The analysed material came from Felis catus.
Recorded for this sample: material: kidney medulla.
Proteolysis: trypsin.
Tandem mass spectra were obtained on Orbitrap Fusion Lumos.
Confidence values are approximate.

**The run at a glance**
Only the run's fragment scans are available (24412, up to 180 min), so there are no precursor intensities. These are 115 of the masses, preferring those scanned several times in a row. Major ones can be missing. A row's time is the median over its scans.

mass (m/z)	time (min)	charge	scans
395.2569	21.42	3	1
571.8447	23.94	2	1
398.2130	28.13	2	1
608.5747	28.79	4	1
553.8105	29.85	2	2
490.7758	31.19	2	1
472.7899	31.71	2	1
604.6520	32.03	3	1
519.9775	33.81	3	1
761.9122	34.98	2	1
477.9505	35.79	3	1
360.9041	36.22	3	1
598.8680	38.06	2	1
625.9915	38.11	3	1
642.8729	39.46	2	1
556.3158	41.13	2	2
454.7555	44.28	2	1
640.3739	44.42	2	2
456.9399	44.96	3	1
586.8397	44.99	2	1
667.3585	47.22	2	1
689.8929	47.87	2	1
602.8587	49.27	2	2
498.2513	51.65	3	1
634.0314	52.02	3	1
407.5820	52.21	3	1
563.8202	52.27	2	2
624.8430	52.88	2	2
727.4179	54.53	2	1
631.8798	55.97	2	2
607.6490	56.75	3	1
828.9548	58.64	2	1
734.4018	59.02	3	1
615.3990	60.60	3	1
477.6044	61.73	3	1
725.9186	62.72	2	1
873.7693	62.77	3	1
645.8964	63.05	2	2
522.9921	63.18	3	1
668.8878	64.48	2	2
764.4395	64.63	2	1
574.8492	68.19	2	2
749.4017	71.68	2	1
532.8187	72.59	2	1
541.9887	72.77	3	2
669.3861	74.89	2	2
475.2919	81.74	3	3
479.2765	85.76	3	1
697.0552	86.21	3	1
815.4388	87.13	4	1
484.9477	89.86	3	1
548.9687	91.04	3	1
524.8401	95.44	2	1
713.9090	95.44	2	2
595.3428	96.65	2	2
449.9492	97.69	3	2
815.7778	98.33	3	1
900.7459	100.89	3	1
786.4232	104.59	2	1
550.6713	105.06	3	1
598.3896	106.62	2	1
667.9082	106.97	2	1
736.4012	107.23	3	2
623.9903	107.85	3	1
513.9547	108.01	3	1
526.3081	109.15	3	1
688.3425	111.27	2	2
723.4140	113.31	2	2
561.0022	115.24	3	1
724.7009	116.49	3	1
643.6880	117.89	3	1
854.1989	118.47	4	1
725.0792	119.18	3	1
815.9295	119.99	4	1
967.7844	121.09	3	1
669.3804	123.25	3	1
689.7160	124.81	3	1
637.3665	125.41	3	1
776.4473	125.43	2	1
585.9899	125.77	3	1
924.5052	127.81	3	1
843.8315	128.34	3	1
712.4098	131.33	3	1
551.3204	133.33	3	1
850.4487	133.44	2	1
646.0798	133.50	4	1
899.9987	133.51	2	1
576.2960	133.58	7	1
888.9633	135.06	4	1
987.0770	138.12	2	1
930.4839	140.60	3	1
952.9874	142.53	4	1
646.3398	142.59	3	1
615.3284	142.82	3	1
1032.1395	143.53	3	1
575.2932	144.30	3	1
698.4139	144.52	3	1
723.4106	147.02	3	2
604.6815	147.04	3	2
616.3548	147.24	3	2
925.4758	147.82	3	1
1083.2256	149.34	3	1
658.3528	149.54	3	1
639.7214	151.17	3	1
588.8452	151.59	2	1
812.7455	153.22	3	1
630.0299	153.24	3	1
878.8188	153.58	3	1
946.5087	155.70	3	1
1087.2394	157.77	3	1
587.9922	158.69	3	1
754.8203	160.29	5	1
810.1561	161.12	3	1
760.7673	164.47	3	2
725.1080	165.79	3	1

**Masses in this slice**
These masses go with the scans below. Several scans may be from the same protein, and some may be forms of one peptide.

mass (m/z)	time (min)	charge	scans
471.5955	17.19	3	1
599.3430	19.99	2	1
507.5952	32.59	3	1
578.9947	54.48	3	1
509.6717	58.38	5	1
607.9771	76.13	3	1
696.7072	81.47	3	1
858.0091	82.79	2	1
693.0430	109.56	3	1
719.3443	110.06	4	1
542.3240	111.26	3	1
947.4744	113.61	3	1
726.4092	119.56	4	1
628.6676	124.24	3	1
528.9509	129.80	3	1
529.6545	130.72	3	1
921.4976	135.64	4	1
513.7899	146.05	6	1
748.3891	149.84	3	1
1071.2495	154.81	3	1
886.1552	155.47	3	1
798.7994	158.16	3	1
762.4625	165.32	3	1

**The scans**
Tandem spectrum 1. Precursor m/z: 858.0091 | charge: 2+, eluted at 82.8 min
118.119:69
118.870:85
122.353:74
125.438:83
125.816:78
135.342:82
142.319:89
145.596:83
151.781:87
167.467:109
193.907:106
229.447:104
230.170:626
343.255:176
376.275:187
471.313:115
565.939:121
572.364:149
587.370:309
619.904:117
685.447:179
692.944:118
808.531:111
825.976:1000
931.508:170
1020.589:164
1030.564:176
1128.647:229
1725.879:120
Fragment assignments: 230.170 [whole tag], 343.255 [b(1)+], 376.275 [y(1)+], 471.313 [b(2)+], 572.364 [b(3)+], 587.370 [y(3)+], 685.447 [b(4)+], 931.508 [y(6)+], 1030.564 [y(7)+], 1128.647 [b(8)+]
Proposed peptides:
#1 (+229.16)-LQTLVSEQPNK(+229.16), probability 0.99

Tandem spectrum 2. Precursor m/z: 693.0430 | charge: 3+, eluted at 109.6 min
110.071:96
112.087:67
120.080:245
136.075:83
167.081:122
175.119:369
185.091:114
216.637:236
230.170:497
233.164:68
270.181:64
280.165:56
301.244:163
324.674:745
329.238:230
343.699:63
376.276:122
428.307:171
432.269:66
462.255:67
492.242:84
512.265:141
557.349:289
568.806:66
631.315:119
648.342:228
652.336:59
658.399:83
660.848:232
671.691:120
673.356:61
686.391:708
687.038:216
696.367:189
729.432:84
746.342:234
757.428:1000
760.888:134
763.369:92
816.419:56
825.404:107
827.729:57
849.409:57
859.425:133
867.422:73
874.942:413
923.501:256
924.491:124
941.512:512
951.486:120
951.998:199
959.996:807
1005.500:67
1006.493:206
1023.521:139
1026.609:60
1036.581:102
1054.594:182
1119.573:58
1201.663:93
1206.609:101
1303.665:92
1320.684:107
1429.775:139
Fragment assignments: 112.087 [immonium R-NH3], 120.080 [immonium F], 167.081 [internal PS-H2O], 175.119 [y(1)+], 185.091 [internal PS], 216.637 [y(3)++], 230.170 [whole tag], 301.244 [a(1)+], 324.674 [y(5)++], 329.238 [b(1)+], 428.307 [b(2)+], 432.269 [y(3)+], 512.265 [y(8)++], 557.349 [b(3)+], 568.806 [y(9)++], 631.315 [y(5)-NH3+], 648.342 [y(5)+], 652.336 [y(11)-NH3++], 658.399 [a(4)+], 660.848 [y(11)++], 673.356 [internal PSIFLD], 686.391 [b(4)+], 687.038 [prec-H2O+++], 696.367 [y(12)++], 729.432 [a(5)+], 746.342 [y(6)-NH3+], 757.428 [b(5)+], 760.888 [y(13)++], 763.369 [y(6)+], 825.404 [y(14)++], 859.425 [y(7)-NH3+], 874.942 [y(15)++], 923.501 [b(7)-H2O+], 941.512 [b(7)+], 951.998 [b(15)++], 1005.500 [y(8)-H2O+], 1006.493 [y(8)-NH3+], 1023.521 [y(8)+], 1036.581 [b(8)-H2O+], 1054.594 [b(8)+], 1119.573 [y(9)-NH3+], 1201.663 [b(9)+], 1206.609 [y(10)-NH3+], 1303.665 [y(11)-NH3+], 1320.684 [y(11)+], 1429.775 [b(11)+]
Proposed peptides:
#1 (+229.16)-VVEEAPSIFLDSETRR, probability 0.99

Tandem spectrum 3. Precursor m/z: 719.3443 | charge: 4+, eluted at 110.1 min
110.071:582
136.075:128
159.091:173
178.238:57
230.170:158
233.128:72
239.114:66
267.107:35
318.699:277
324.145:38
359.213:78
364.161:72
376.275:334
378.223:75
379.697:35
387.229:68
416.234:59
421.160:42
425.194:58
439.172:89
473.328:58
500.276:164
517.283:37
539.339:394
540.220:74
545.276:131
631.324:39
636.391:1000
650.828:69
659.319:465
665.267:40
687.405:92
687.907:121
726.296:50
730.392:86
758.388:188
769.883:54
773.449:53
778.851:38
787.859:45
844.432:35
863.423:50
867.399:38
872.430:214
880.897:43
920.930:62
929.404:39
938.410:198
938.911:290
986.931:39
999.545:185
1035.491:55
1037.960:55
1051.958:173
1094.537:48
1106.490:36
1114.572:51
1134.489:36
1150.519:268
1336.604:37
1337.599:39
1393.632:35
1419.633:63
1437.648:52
Fragment assignments: 110.071 [immonium H], 136.075 [immonium Y], 159.091 [immonium W], 230.170 [whole tag], 239.114 [internal TH], 267.107 [internal EH], 318.699 [y(3)++], 324.145 [internal HW], 359.213 [b(1)+], 364.161 [internal PEH], 376.275 [y(1)+], 387.229 [y(4)++], 416.234 [b(2)+], 425.194 [internal WTH], 439.172 [internal HWD], 500.276 [y(6)++], 517.283 [a(3)+], 539.339 [y(2)+], 540.220 [internal DWTH], 545.276 [b(3)+], 631.324 [a(4)+], 636.391 [y(3)+], 650.828 [y(8)++], 659.319 [b(4)+], 730.392 [a(5)+], 758.388 [b(5)+], 769.883 [y(10)++], 773.449 [y(4)+], 778.851 [b(11)-H2O++], 787.859 [b(11)++], 844.432 [a(6)+], 872.430 [b(6)+], 880.897 [b(12)++], 929.404 [b(13)-H2O++], 938.410 [b(13)++], 938.911 [b(13)++ M+1], 986.931 [b(14)++], 999.545 [y(6)+], 1035.491 [b(7)+], 1114.572 [y(7)+], 1150.519 [b(8)+], 1336.604 [b(9)+], 1337.599 [b(9)+ M+1], 1419.633 [b(10)-H2O+], 1437.648 [b(10)+]
Proposed peptides:
#1 (+229.16)-EGENVNYDWTHWDPEHPYK(+229.16), probability 0.99

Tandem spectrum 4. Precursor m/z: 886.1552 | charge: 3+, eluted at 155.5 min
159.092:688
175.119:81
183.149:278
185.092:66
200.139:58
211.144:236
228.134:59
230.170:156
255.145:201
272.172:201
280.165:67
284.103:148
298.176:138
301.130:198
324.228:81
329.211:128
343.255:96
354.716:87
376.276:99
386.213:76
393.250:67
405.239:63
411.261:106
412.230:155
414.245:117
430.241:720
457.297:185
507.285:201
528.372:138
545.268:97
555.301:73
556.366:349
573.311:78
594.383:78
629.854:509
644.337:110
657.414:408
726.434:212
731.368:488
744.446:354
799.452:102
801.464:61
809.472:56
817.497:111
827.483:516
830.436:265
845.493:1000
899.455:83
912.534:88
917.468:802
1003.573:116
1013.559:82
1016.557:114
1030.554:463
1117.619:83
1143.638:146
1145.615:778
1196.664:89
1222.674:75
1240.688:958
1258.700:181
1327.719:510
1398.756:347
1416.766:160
Fragment assignments: 159.092 [immonium W], 175.119 [y(1)+], 183.149 [internal PL-CO], 185.092 [internal SP], 200.139 [internal NL-CO], 211.144 [internal PL], 228.134 [internal NL], 230.170 [whole tag], 255.145 [y(2)-NH3+], 272.172 [y(2)+], 280.165 [internal SPL-H2O], 298.176 [internal SPL], 301.130 [internal WN], 324.228 [internal PLL], 343.255 [b(1)+], 411.261 [internal SPLL], 412.230 [y(4)-H2O+], 430.241 [y(4)+], 457.297 [b(2)+], 528.372 [a(3)+], 545.268 [y(5)+], 556.366 [b(3)+], 644.337 [y(6)+], 657.414 [b(4)+], 726.434 [b(5)-H2O+], 731.368 [y(7)+], 744.446 [b(5)+], 817.497 [a(6)+], 827.483 [b(6)-H2O+], 830.436 [y(8)+], 845.493 [b(6)+], 899.455 [y(9)-H2O+], 917.468 [y(9)+], 1013.559 [b(7)-H2O+], 1030.554 [y(10)+], 1117.619 [a(8)+], 1143.638 [y(11)+], 1145.615 [b(8)+], 1222.674 [y(12)-H2O+], 1240.688 [y(12)+], 1258.700 [b(9)+], 1327.719 [y(13)+], 1398.756 [y(14)+], 1416.766 [b(11)+]
Proposed peptides:
#1 (+229.16)-LNVTSTWNLASPLLSVSVDGTPR, probability 0.99

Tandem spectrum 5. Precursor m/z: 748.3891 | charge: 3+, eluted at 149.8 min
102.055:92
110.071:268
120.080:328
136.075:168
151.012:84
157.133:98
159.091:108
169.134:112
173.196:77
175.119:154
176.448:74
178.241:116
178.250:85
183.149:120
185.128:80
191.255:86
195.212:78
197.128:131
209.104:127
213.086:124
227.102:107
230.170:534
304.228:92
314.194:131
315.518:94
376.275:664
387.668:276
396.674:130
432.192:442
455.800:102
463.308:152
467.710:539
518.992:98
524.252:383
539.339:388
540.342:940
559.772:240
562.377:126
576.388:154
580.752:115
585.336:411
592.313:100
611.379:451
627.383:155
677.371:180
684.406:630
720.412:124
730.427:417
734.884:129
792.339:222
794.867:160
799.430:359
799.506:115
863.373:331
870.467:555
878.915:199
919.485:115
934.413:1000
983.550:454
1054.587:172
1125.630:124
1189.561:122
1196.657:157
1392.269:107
Fragment assignments: 102.055 [immonium E], 175.119 [y(1)+], 230.170 [whole tag], 585.336 [y(5)+], 684.406 [y(6)+], 792.339 [b(5)+], 799.430 [y(7)+], 863.373 [b(6)+], 870.467 [y(8)+], 934.413 [b(7)+], 983.550 [y(9)+], 1054.587 [y(10)+], 1125.630 [y(11)+], 1189.561 [b(10)+], 1196.657 [y(12)+]
Proposed peptides:
#1 (+229.16)-GEC(+57.02)SEAALAAALADVPELAR, probability 0.99

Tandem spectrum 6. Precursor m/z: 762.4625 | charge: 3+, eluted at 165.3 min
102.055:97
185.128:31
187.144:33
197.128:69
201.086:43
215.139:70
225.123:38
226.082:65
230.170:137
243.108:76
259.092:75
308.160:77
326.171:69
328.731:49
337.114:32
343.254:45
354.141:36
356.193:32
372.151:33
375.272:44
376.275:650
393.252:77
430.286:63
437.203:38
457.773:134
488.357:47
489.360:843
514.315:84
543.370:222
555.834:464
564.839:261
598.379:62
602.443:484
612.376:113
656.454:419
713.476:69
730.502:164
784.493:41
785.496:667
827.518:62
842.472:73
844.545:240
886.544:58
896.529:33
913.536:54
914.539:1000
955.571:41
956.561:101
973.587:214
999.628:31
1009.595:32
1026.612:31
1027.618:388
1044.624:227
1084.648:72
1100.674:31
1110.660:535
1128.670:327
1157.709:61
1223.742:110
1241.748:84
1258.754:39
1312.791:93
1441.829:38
Fragment assignments: 102.055 [immonium E], 185.128 [internal LA], 187.144 [internal LT-CO], 197.128 [internal LT-H2O], 201.086 [internal AE], 215.139 [internal LT], 230.170 [whole tag], 243.108 [internal NQ], 259.092 [internal EE], 343.254 [b(1)+], 354.141 [internal ENQ-H2O], 356.193 [internal NQL], 372.151 [internal ENQ], 376.275 [y(1)+], 430.286 [b(2)+], 489.360 [y(2)+], 543.370 [b(3)+], 602.443 [y(3)+], 656.454 [b(4)+], 713.476 [y(4)-NH3+], 730.502 [y(4)+], 785.496 [b(5)+], 827.518 [y(5)-NH3+], 844.545 [y(5)+], 886.544 [a(6)+], 896.529 [b(6)-H2O+], 914.539 [b(6)+], 955.571 [y(6)-H2O+], 956.561 [y(6)-NH3+], 973.587 [y(6)+], 999.628 [a(7)+], 1026.612 [y(7)-H2O+], 1027.618 [b(7)+], 1044.624 [y(7)+], 1100.674 [a(8)+], 1110.660 [b(8)-H2O+], 1128.670 [b(8)+], 1157.709 [y(8)+], 1223.742 [b(9)-H2O+], 1241.748 [b(9)+], 1258.754 [y(9)+], 1312.791 [b(10)+], 1441.829 [b(11)+]
Proposed peptides:
#1 (+229.16)-LSLLEELTLAENQLLK(+229.16), probability 0.99

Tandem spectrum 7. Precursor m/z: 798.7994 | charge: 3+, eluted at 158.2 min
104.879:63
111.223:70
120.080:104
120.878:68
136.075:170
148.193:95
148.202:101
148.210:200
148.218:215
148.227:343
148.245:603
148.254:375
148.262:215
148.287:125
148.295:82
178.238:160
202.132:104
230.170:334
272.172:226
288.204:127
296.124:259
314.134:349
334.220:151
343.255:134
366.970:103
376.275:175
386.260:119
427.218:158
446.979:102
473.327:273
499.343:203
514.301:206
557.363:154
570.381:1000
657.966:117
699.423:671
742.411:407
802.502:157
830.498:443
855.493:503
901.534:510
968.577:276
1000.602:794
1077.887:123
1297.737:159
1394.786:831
Fragment assignments: 136.075 [immonium Y], 230.170 [whole tag], 272.172 [y(2)+], 296.124 [internal PSE-H2O], 314.134 [internal PSE], 386.260 [b(2)+], 427.218 [internal PSEL], 499.343 [b(3)+], 514.301 [y(4)+], 570.381 [b(4)+], 742.411 [y(6)+], 802.502 [a(6)+], 830.498 [b(6)+], 855.493 [y(7)+], 901.534 [b(7)+], 968.577 [y(8)+], 1000.602 [b(8)+], 1297.737 [y(11)+], 1394.786 [y(12)+]
Proposed peptides:
#1 (+229.16)-GVLAPYAVPSELLLVEEIPR, probability 0.99

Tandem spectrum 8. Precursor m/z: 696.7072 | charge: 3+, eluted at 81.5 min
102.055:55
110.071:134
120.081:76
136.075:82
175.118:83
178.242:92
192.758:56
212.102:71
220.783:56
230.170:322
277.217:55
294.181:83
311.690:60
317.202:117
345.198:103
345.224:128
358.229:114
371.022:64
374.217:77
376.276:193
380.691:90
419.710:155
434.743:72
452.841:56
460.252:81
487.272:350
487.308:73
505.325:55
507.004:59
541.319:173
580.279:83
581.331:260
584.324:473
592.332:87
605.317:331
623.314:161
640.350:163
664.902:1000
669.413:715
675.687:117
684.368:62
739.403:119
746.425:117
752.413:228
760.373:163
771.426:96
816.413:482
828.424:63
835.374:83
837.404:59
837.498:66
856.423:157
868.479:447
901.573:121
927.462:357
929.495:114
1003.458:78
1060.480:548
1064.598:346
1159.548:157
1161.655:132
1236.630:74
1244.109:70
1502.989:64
Fragment assignments: 102.055 [immonium E], 110.071 [immonium H], 120.081 [immonium F], 175.118 [y(1)+], 230.170 [whole tag], 294.181 [internal PPV], 317.202 [b(1)+], 374.217 [y(3)+], 434.743 [y(7)++], 581.331 [y(10)++], 640.350 [b(4)+], 771.426 [y(6)+], 828.424 [a(6)+], 856.423 [b(6)+], 868.479 [y(7)+], 927.462 [b(7)+], 1064.598 [y(9)+], 1161.655 [y(10)+]
Proposed peptides:
#1 (+229.16)-SPPESEAPPVPFLHAQR, probability 0.99

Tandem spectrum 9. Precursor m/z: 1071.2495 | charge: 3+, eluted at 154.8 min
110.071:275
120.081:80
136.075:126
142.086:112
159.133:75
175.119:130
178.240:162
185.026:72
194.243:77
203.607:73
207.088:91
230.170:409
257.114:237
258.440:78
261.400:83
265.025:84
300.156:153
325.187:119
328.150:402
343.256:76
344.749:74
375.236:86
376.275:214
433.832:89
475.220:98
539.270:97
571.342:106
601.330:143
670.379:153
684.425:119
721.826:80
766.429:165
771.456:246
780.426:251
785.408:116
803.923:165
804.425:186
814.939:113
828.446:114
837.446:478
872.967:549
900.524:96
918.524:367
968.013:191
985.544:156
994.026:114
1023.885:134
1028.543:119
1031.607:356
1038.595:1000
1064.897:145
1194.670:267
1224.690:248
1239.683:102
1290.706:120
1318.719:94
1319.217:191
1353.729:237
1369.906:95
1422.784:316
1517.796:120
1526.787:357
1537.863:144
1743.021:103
Fragment assignments: 110.071 [immonium H], 120.081 [immonium F], 136.075 [immonium Y], 175.119 [y(1)+], 230.170 [whole tag], 325.187 [internal PLN], 343.256 [b(1)+], 375.236 [y(3)+], 571.342 [b(3)+], 601.330 [y(5)+], 684.425 [b(4)+], 771.456 [b(5)+], 780.426 [b(11)++], 837.446 [b(12)++], 872.967 [b(13)++], 900.524 [b(6)-H2O+], 918.524 [b(6)+], 994.026 [b(15)++], 1028.543 [b(16)-H2O++], 1031.607 [b(7)+], 1038.595 [y(9)+], 1194.670 [b(8)+], 1224.690 [y(11)+], 1353.729 [y(12)+], 1422.784 [b(10)+], 1537.863 [y(14)+]
Proposed peptides:
#1 (+229.16)-LNNLSFLYLDHNALESVPLNLPESLR picked at isotope +1, probability 0.99

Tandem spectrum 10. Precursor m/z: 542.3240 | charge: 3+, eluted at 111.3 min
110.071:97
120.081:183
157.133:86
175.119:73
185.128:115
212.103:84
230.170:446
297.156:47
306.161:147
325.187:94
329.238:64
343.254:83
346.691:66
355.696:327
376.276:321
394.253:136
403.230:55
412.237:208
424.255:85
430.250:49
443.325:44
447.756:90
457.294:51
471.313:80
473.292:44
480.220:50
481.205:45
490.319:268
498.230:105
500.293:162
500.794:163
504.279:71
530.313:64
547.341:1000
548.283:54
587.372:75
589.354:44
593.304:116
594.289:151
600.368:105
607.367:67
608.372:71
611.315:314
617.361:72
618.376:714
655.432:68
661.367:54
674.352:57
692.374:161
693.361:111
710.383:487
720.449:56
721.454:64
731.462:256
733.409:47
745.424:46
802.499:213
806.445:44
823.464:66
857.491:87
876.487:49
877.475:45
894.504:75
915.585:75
Fragment assignments: 157.133 [internal IA-CO], 185.128 [internal IA], 212.103 [internal PN], 230.170 [whole tag], 325.187 [internal PNI], 376.276 [y(1)+], 424.255 [internal PNIV], 473.292 [y(2)-NH3+], 480.220 [b(5)-H2O+], 481.205 [b(5)-NH3+], 490.319 [y(2)+], 498.230 [b(5)+], 530.313 [y(3)-NH3+], 547.341 [y(3)+], 593.304 [b(6)-H2O+], 594.289 [b(6)-NH3+], 600.368 [y(4)-H2O+], 611.315 [b(6)+], 618.376 [y(4)+], 692.374 [b(7)-H2O+], 693.361 [b(7)-NH3+], 710.383 [b(7)+], 731.462 [y(5)+], 802.499 [y(6)+], 806.445 [b(8)-NH3+], 823.464 [b(8)+], 876.487 [b(9)-H2O+], 877.475 [b(9)-NH3+], 894.504 [b(9)+], 915.585 [y(7)+]
Proposed peptides:
#1 QASPNIVIALAGNK(+229.16), probability 0.99

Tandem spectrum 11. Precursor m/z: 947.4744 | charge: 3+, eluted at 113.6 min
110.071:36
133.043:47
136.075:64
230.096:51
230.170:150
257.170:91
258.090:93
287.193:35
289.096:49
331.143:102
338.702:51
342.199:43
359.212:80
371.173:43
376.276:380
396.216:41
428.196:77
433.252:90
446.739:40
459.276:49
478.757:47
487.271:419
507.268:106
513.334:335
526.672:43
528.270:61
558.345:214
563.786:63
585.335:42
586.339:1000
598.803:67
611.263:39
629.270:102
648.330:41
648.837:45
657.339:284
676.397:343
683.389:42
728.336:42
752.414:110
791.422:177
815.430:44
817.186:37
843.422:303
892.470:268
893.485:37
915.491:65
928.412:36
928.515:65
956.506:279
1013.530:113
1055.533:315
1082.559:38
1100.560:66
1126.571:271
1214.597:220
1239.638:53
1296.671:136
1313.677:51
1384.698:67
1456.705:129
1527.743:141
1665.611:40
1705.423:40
Fragment assignments: 110.071 [immonium H], 133.043 [immonium C(cam)], 136.075 [immonium Y], 230.096 [internal PC(+57.02)-CO], 230.170 [whole tag], 257.170 [y(2)++], 258.090 [internal PC(+57.02)], 289.096 [internal AC(+57.02)G], 331.143 [internal C(+57.02)LG], 338.702 [y(3)++], 359.212 [b(1)+], 371.173 [internal PC(+57.02)L], 376.276 [y(1)+], 396.216 [y(4)++], 428.196 [internal PC(+57.02)LG], 446.739 [y(5)++], 459.276 [a(2)+], 487.271 [b(2)+], 513.334 [y(2)+], 528.270 [y(6)++], 558.345 [a(3)+], 563.786 [y(7)++], 586.339 [b(3)+], 629.270 [internal PC(+57.02)LGSN], 648.837 [y(9)++], 676.397 [y(3)+], 683.389 [b(4)+], 791.422 [y(4)+], 815.430 [a(5)+], 843.422 [b(5)+], 892.470 [y(5)+], 928.515 [a(6)+], 956.506 [b(6)+], 1013.530 [b(7)+], 1055.533 [y(6)+], 1100.560 [b(8)+], 1126.571 [y(7)+], 1214.597 [b(9)+], 1296.671 [y(9)+], 1313.677 [b(10)+], 1384.698 [b(11)+], 1456.705 [y(10)+], 1527.743 [y(11)+]
Proposed peptides:
#1 (+229.16)-EQVPC(+57.02)LGSNVAC(+57.02)GLAYTDYHK(+229.16), probability 0.99

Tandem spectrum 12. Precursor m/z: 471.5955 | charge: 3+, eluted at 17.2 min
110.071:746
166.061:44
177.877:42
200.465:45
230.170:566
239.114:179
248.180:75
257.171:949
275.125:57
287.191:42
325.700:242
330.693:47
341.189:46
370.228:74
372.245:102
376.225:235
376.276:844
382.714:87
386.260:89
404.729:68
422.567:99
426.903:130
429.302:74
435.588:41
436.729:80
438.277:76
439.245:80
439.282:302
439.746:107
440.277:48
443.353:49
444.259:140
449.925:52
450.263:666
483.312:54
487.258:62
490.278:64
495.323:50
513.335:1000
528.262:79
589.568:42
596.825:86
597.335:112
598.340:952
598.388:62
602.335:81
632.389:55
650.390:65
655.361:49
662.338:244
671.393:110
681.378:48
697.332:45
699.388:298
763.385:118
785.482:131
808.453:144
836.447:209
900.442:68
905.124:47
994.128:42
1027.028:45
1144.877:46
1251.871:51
Fragment assignments: 110.071 [immonium H], 230.170 [whole tag], 239.114 [internal TH], 257.171 [y(2)++], 275.125 [internal HH], 287.191 [b(1)+], 325.700 [y(3)++], 370.228 [b(2)-CH4SO+], 376.225 [y(4)++], 376.276 [y(1)+], 450.263 [prec-CH4SO+++], 483.312 [b(3)-CH4SO+], 490.278 [y(6)++], 495.323 [y(2)-H2O+], 513.335 [y(2)+], 598.340 [b(4)-CH4SO+], 650.390 [y(3)+], 662.338 [b(4)+], 699.388 [b(5)-CH4SO+], 763.385 [b(5)+], 836.447 [b(6)-CH4SO+], 900.442 [b(6)+]
Proposed peptides:
#1 (+229.16)-GM(+15.99)LDTHHK(+229.16), probability 0.99

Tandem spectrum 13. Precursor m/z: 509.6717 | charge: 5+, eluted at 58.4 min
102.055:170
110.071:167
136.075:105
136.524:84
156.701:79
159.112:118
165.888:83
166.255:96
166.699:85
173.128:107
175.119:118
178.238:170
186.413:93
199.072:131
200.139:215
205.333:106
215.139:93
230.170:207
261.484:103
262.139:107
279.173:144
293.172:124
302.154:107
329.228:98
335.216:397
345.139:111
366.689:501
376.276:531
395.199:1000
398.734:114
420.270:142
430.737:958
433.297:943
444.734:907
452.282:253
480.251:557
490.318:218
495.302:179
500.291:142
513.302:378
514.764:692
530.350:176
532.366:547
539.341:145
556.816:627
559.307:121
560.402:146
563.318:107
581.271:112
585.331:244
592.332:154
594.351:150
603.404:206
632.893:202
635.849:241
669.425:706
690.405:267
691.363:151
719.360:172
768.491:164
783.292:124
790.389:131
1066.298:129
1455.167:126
Fragment assignments: 102.055 [immonium E], 110.071 [immonium H], 230.170 [whole tag], 293.172 [b(3)++], 335.216 [y(4)++], 345.139 [internal ASGE], 366.689 [b(4)++], 376.276 [y(1)+], 395.199 [b(5)++], 420.270 [y(6)++], 433.297 [y(2)+], 444.734 [b(6)++], 480.251 [b(7)++], 513.302 [y(8)++], 514.764 [b(8)-H2O++], 532.366 [y(3)+], 556.816 [y(9)++], 585.331 [b(3)+], 592.332 [y(10)++], 635.849 [y(11)++], 669.425 [y(4)+], 691.363 [y(12)-H2O++], 768.491 [y(5)+]
Proposed peptides:
#1 (+229.16)-HAFM(+15.99)GVASVESASGEAVHVGK(+229.16), probability 0.99

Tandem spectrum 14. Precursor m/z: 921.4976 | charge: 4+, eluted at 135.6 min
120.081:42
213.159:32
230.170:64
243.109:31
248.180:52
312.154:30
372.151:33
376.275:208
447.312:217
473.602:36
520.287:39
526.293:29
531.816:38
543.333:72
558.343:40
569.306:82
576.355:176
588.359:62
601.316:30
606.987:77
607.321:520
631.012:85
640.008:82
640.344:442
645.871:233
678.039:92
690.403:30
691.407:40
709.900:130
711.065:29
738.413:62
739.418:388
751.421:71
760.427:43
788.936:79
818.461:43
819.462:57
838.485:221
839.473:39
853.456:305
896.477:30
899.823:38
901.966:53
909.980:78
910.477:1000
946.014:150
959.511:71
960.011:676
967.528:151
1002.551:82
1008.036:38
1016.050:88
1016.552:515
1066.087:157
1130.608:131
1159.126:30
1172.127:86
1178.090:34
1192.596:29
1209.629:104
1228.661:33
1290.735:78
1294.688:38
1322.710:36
Fragment assignments: 213.159 [internal VL], 230.170 [whole tag], 243.109 [internal NQ], 372.151 [internal NQE], 376.275 [y(1)+], 447.312 [y(2)+], 473.602 [b(10)+++], 526.293 [b(12)+++], 531.816 [b(7)++], 558.343 [y(3)-H2O+], 569.306 [b(13)+++], 576.355 [y(3)+], 588.359 [b(8)++], 607.321 [b(14)+++], 640.344 [b(15)+++], 645.871 [b(9)++], 678.039 [b(16)+++], 709.900 [b(10)++], 711.065 [b(17)+++], 739.418 [y(4)+], 751.421 [b(11)-H2O++], 760.427 [b(11)++], 788.936 [b(12)++], 838.485 [y(5)+], 853.456 [b(13)++], 901.966 [b(14)-NH3++], 910.477 [b(14)++], 960.011 [b(15)++], 967.528 [y(6)+], 1008.036 [b(16)-NH3++], 1016.552 [b(16)++], 1066.087 [b(17)++], 1130.608 [b(18)++], 1172.127 [b(19)-H2O++], 1192.596 [y(8)-NH3+], 1209.629 [y(8)+], 1228.661 [b(20)-H2O++], 1290.735 [b(9)+], 1294.688 [b(21)++], 1322.710 [y(9)+]
Proposed peptides:
#1 (+229.16)-LERPVTHIDQTGENVLVETLNQEVYEAK(+229.16), probability 0.99

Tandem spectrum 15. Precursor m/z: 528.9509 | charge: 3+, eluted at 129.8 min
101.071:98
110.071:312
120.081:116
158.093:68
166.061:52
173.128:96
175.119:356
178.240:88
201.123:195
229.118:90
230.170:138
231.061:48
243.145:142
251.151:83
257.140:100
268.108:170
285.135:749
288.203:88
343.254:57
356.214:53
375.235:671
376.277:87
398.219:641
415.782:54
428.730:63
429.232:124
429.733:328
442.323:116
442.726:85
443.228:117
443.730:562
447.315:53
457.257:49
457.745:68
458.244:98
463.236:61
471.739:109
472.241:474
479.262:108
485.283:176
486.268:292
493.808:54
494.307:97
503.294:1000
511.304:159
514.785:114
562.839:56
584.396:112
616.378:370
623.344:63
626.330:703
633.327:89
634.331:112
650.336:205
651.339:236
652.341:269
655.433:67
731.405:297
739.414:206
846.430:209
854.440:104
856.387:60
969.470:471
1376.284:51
Fragment assignments: 101.071 [immonium Q], 110.071 [immonium H], 120.081 [immonium F], 158.093 [y(1)-NH3+], 173.128 [internal SI-CO], 175.119 [y(1)+], 201.123 [internal SI], 229.118 [internal LD], 231.061 [internal DD], 243.145 [y(4)-H2O++], 251.151 [internal HL], 257.140 [a(2)+], 285.135 [b(2)+], 288.203 [y(2)+], 375.235 [y(3)+], 398.219 [b(3)+], 479.262 [internal HLLD], 485.283 [y(4)-H2O+], 486.268 [y(4)-NH3+], 503.294 [y(4)+], 511.304 [b(4)+], 616.378 [y(5)+], 626.330 [b(5)+], 731.405 [y(6)+], 739.414 [b(6)+], 846.430 [y(7)+], 854.440 [b(7)+], 969.470 [b(8)+]
Proposed peptides:
#1 FHLLDIDDLQSIR, probability 0.99

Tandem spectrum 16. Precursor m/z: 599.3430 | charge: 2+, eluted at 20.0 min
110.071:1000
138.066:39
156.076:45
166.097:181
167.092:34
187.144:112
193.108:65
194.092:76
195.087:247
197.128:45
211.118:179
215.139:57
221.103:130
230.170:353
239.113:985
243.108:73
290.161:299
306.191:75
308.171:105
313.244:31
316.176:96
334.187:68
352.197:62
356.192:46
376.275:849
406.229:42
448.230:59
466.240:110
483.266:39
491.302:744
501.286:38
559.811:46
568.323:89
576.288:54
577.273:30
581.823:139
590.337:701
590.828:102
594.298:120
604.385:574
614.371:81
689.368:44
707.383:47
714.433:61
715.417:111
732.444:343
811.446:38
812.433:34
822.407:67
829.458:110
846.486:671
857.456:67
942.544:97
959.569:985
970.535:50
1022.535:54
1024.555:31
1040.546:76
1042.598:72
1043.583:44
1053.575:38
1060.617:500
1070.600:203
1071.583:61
Fragment assignments: 110.071 [immonium H], 187.144 [internal TL-CO], 197.128 [internal TL-H2O], 211.118 [a(2)+], 215.139 [internal TL], 221.103 [b(2)-H2O+], 230.170 [whole tag], 239.113 [b(2)+], 243.108 [internal NQ], 334.187 [b(3)-H2O+], 352.197 [b(3)+], 356.192 [internal LNQ], 376.275 [y(1)+], 448.230 [b(4)-H2O+], 466.240 [b(4)+], 491.302 [y(2)+], 576.288 [b(5)-H2O+], 577.273 [b(5)-NH3+], 590.337 [prec-H2O++], 590.828 [prec-NH3++], 594.298 [b(5)+], 604.385 [y(3)+], 689.368 [b(6)-H2O+], 707.383 [b(6)+], 714.433 [y(4)-H2O+], 715.417 [y(4)-NH3+], 732.444 [y(4)+], 822.407 [b(7)+], 829.458 [y(5)-NH3+], 846.486 [y(5)+], 942.544 [y(6)-NH3+], 959.569 [y(6)+], 1042.598 [y(7)-H2O+], 1043.583 [y(7)-NH3+], 1060.617 [y(7)+]
Proposed peptides:
#1 HTLNQIDK(+229.16), probability 0.99

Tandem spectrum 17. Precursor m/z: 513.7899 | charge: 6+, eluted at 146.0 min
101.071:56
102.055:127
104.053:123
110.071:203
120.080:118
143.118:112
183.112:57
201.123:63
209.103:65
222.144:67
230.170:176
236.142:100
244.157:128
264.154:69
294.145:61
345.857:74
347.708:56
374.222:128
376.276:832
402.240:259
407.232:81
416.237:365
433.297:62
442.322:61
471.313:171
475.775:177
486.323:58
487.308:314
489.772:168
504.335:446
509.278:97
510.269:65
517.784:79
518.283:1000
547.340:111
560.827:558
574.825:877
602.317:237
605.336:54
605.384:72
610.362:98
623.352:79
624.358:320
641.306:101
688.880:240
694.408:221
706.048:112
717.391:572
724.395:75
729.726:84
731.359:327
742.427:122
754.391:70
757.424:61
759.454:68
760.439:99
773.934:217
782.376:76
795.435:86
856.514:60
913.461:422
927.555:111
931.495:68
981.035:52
Fragment assignments: 101.071 [immonium Q], 102.055 [immonium E], 104.053 [immonium M], 110.071 [immonium H], 120.080 [immonium F], 183.112 [internal TV-H2O], 201.123 [internal TV], 209.103 [internal HA], 230.170 [whole tag], 244.157 [y(2)-NH3++], 345.857 [b(7)+++], 347.708 [b(4)++], 376.276 [y(1)+], 407.232 [b(5)-H2O++], 416.237 [b(5)++], 442.322 [b(2)+], 486.323 [y(2)-H2O+], 487.308 [y(2)-NH3+], 489.772 [b(6)++], 504.335 [y(2)+], 509.278 [b(7)-H2O++], 518.283 [b(7)++], 574.825 [b(8)++], 605.384 [y(3)+], 624.358 [b(9)++], 688.880 [b(10)++], 694.408 [b(4)+], 706.048 [b(17)+++], 717.391 [b(11)++], 729.726 [b(18)+++], 759.454 [y(5)-H2O+], 760.439 [y(5)-NH3+], 773.934 [b(12)++], 931.495 [b(15)-H2O++], 981.035 [b(16)-H2O++]
Proposed peptides:
#1 (+229.16)-VIHDHFGIVEGLMTTVHAITATQK(+229.16) picked at isotope +1, probability 0.99

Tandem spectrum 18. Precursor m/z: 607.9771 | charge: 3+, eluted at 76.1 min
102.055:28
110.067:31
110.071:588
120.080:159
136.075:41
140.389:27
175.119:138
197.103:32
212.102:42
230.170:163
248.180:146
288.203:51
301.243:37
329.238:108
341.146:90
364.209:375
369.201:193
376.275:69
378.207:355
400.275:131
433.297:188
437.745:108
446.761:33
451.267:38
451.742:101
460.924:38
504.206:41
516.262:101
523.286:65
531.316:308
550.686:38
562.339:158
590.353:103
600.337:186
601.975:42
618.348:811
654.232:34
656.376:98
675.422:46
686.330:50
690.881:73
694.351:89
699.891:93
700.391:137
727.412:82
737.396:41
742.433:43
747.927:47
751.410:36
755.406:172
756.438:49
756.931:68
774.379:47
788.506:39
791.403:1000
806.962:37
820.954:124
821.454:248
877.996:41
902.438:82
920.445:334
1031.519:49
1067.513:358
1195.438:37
Fragment assignments: 102.055 [immonium E], 110.071 [immonium H], 120.080 [immonium F], 136.075 [immonium Y], 175.119 [y(1)+], 212.102 [internal PN], 230.170 [whole tag], 288.203 [y(2)+], 301.243 [a(1)+], 329.238 [b(1)+], 341.146 [internal EPN], 369.201 [b(5)-H2O++], 378.207 [b(5)++], 400.275 [b(2)+], 451.267 [y(3)+], 451.742 [b(6)++], 504.206 [internal PNEY], 516.262 [b(7)++], 531.316 [b(3)+], 590.353 [a(4)+], 600.337 [b(4)-H2O+], 601.975 [prec-H2O+++], 618.348 [b(4)+], 686.330 [b(10)++], 694.351 [y(5)+], 727.412 [a(5)+], 737.396 [b(5)-H2O+], 755.406 [b(5)+], 774.379 [y(6)-NH3+], 791.403 [y(6)+], 902.438 [y(7)-H2O+], 920.445 [y(7)+], 1031.519 [b(7)+], 1067.513 [y(8)+]
Proposed peptides:
#1 (+229.16)-VAMSHFEPNEYIR, probability 0.99

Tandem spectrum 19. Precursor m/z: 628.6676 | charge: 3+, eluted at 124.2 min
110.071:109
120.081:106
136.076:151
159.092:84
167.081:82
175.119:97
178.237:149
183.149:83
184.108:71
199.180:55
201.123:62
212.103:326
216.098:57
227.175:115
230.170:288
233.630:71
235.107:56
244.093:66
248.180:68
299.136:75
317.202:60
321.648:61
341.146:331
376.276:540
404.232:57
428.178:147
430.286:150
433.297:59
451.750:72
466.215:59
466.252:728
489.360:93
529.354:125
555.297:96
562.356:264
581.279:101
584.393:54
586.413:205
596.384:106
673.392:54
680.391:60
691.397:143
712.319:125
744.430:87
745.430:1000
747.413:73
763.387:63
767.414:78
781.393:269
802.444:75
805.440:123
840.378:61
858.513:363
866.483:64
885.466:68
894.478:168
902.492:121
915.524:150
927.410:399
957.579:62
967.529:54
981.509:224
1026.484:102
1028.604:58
Fragment assignments: 110.071 [immonium H], 175.119 [y(1)+], 230.170 [whole tag], 233.630 [y(4)++], 317.202 [b(1)+], 430.286 [b(2)+], 466.252 [y(4)+], 529.354 [b(3)+], 581.279 [y(5)+], 712.319 [y(6)+], 745.430 [b(5)+], 840.378 [y(7)+], 858.513 [b(6)+], 927.410 [y(8)+], 957.579 [b(7)+], 1026.484 [y(9)+]
Proposed peptides:
#1 (+229.16)-SIVTDLVSQMDPHGR, probability 0.99

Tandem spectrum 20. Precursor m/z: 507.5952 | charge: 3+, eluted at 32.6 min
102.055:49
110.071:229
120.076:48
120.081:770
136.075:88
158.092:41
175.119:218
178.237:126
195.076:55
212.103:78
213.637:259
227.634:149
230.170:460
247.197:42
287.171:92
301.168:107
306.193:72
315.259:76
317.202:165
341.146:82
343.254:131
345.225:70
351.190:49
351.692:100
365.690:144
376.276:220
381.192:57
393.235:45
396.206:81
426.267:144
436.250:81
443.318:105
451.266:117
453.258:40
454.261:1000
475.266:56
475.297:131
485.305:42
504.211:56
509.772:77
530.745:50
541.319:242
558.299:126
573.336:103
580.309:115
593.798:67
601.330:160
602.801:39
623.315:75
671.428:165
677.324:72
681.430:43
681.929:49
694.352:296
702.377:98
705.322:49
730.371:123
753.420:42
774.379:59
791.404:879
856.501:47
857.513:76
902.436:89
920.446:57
Against scan 18, the neutral mass is about 301.15 Da lighter. Shared peaks include scan 18's y(1)+, y(3)+, y(5)+, y(6)+ and y(7)+. Shifted by that mass, divided by the ion's charge: that scan's b(4)+ to 317.202 (b(1)+ here), b(5)+ to 454.261 (b(2)+ here), b(5)++ to 227.634 (b(2)++ here), b(6)++ to 301.168 (b(3)++ here), b(7)+ to 730.371 (b(4)+ here).
Fragment assignments: 102.055 [immonium E], 110.071 [immonium H], 120.081 [immonium F], 136.075 [immonium Y], 158.092 [y(1)-NH3+], 175.119 [y(1)+], 212.103 [internal PN], 227.634 [b(2)++], 230.170 [whole tag], 301.168 [b(3)++], 317.202 [b(1)+], 341.146 [internal EPN], 365.690 [b(4)++], 396.206 [y(6)++], 426.267 [a(2)+], 436.250 [b(2)-H2O+], 451.266 [y(3)+], 454.261 [b(2)+], 504.211 [internal PNEY], 573.336 [a(3)+], 580.309 [y(4)+], 601.330 [b(3)+], 677.324 [y(5)-NH3+], 694.352 [y(5)+], 702.377 [a(4)+], 730.371 [b(4)+], 774.379 [y(6)-NH3+], 791.404 [y(6)+], 902.436 [y(7)-H2O+], 920.446 [y(7)+]
Proposed peptides:
#1 (+229.16)-SHFEPNEYIR, probability 0.99

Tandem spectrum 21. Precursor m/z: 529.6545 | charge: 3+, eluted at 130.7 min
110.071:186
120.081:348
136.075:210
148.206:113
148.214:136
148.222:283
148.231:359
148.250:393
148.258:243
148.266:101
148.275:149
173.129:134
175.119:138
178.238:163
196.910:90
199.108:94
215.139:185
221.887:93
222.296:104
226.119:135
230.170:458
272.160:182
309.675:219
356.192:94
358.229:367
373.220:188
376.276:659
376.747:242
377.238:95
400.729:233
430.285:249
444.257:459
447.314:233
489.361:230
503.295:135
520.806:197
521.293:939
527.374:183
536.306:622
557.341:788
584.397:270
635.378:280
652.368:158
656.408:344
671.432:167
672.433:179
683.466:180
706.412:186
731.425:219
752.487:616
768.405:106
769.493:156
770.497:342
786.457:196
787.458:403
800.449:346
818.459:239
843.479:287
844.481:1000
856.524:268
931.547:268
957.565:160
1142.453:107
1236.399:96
Fragment assignments: 136.075 [immonium Y], 175.119 [y(1)+], 230.170 [whole tag], 356.192 [y(3)-NH3+], 358.229 [b(1)+], 373.220 [y(3)+], 444.257 [y(4)+], 521.293 [b(2)+], 557.341 [y(5)+], 656.408 [y(6)+], 731.425 [b(4)+], 769.493 [y(7)+], 800.449 [b(5)-H2O+], 818.459 [b(5)+], 856.524 [y(8)+], 931.547 [b(6)+]
Proposed peptides:
#1 (+229.16)-QYPISLVLAPTR, probability 0.99

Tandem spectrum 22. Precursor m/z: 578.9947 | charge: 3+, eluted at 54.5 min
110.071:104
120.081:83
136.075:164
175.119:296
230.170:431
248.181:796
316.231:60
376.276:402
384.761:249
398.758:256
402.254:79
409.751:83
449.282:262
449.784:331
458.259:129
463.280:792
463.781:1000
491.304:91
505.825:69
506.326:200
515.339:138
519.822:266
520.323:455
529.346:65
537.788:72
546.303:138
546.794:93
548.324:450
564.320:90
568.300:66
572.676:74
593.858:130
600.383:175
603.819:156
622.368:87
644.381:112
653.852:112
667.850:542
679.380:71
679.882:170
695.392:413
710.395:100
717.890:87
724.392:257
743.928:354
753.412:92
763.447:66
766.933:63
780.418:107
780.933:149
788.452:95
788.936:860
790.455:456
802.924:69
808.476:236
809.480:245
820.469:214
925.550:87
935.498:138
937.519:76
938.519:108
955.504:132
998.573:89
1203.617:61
Fragment assignments: 136.075 [immonium Y], 175.119 [y(1)+], 230.170 [whole tag], 402.254 [b(2)+], 458.259 [b(6)++], 515.339 [b(3)+], 529.346 [y(4)+], 537.788 [y(9)-NH3++], 546.303 [y(9)++], 568.300 [b(8)++], 600.383 [y(5)+], 603.819 [b(9)++], 644.381 [b(4)+], 667.850 [b(10)++], 717.890 [y(12)++], 724.392 [b(11)++], 763.447 [y(6)+], 780.933 [b(12)++], 820.469 [y(7)+], 935.498 [y(8)+], 955.504 [b(7)-NH3+], 1203.617 [y(10)-NH3+]
Proposed peptides:
#1 (+229.16)-ATIERDGYAQILR, probability 0.99

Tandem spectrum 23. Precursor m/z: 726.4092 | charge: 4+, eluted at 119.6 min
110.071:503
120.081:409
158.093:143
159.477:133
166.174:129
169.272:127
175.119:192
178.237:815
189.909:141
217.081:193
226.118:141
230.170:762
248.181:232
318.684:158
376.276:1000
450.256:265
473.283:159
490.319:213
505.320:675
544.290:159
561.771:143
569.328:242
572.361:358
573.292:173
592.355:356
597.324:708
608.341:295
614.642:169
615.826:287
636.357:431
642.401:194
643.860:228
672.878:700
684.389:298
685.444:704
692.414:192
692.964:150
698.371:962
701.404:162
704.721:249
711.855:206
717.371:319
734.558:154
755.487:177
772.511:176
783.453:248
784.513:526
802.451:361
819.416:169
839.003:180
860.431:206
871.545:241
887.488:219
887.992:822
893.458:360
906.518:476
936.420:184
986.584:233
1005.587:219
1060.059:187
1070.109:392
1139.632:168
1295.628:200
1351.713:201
Compared with scan 1, this peptide measures about 1187.60 Da heavier. Shared peaks include that scan's b(3)+, b(4)+ and y(1)+.
Fragment assignments: 230.170 [whole tag], 318.684 [y(3)++], 376.276 [y(1)+], 505.320 [y(2)+], 572.361 [b(3)+], 636.357 [y(3)+], 684.389 [internal PNK(+229.16)D], 685.444 [b(4)+], 783.453 [internal PNK(+229.16)DV], 784.513 [b(5)+], 871.545 [b(6)+], 887.992 [y(11)++], 893.458 [y(5)+], 906.518 [b(12)++], 1005.587 [b(14)++], 1060.059 [y(14)++], 1070.109 [b(15)++]
Proposed peptides:
#1 (+229.16)-LQTLVSEQPNK(+229.16)DVVEQMEK(+229.16), probability 0.99

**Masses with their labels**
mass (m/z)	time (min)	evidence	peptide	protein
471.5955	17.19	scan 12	(+229.16)-GM(+15.99)LDTHHK(+229.16)	EIF5
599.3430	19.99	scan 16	HTLNQIDK(+229.16)	AHSG
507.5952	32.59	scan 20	(+229.16)-SHFEPNEYIR	ACO2
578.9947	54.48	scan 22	(+229.16)-ATIERDGYAQILR	ACO2
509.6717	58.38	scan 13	(+229.16)-HAFM(+15.99)GVASVESASGEAVHVGK(+229.16)	AHSG
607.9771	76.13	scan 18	(+229.16)-VAMSHFEPNEYIR	ACO2
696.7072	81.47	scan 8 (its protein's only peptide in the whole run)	(+229.16)-SPPESEAPPVPFLHAQR	PIGT (rests on one peptide)
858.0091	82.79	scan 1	(+229.16)-LQTLVSEQPNK(+229.16)	KTN1
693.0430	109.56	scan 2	(+229.16)-VVEEAPSIFLDSETRR	PCCA
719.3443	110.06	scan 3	(+229.16)-EGENVNYDWTHWDPEHPYK(+229.16)	GBE1
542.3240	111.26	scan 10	QASPNIVIALAGNK(+229.16)	a variant or close relative of RAB5A
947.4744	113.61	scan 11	(+229.16)-EQVPC(+57.02)LGSNVAC(+57.02)GLAYTDYHK(+229.16)	ILVBL
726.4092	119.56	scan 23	(+229.16)-LQTLVSEQPNK(+229.16)DVVEQMEK(+229.16)	KTN1
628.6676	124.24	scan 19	(+229.16)-SIVTDLVSQMDPHGR	OPA1
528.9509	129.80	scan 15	FHLLDIDDLQSIR	Carbonyl reductase 1 (A0ABI8AGE4)
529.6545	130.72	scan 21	(+229.16)-QYPISLVLAPTR	DDX3X
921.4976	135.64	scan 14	(+229.16)-LERPVTHIDQTGENVLVETLNQEVYEAK(+229.16)	MAOB
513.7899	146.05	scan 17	(+229.16)-VIHDHFGIVEGLMTTVHAITATQK(+229.16) picked at isotope +1	GAPDH
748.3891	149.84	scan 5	(+229.16)-GEC(+57.02)SEAALAAALADVPELAR	GBE1
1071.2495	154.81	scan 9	(+229.16)-LNNLSFLYLDHNALESVPLNLPESLR picked at isotope +1	OGN
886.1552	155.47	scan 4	(+229.16)-LNVTSTWNLASPLLSVSVDGTPR	PCCA
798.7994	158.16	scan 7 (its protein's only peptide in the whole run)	(+229.16)-GVLAPYAVPSELLLVEEIPR	ACSF3 (rests on one peptide)
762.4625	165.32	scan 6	(+229.16)-LSLLEELTLAENQLLK(+229.16)	OGN

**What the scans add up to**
- Scans 1 and 23: 2 peptides of Ribosome receptor lysine/proline rich domain-containing protein (KTN1, A0ABI7YUY1). These scans cover residues 717-735 of its 1297 residues.
- Scans 2 and 4: 2 peptides of Propionyl-CoA carboxylase alpha chain, mitochondrial (PCCA, A0ABI7WMA6). These scans cover residues 303-318 and 596-618 of its 734 residues.
- Scans 3 and 5: 2 peptides of 1,4-alpha-glucan-branching enzyme (GBE1, Q6T308). These scans cover residues 8-27 and 164-182 of its 699 residues.
- Scans 6 and 9: 2 peptides of Mimecan (OGN, A0ABI7X2D5). These scans cover residues 166-181 and 212-237 of its 298 residues.
- Scans 13 and 16: 2 peptides of Alpha-2-HS-glycoprotein (AHSG, A0ABI7YYG7). These scans cover residues 58-65 and 312-332 of its 361 residues.
- Scans 18, 20 and 22: 3 peptides of Aconitate hydratase, mitochondrial (ACO2, A0ABI8ADN6). These scans cover residues 39-51 and 432-444 of its 788 residues.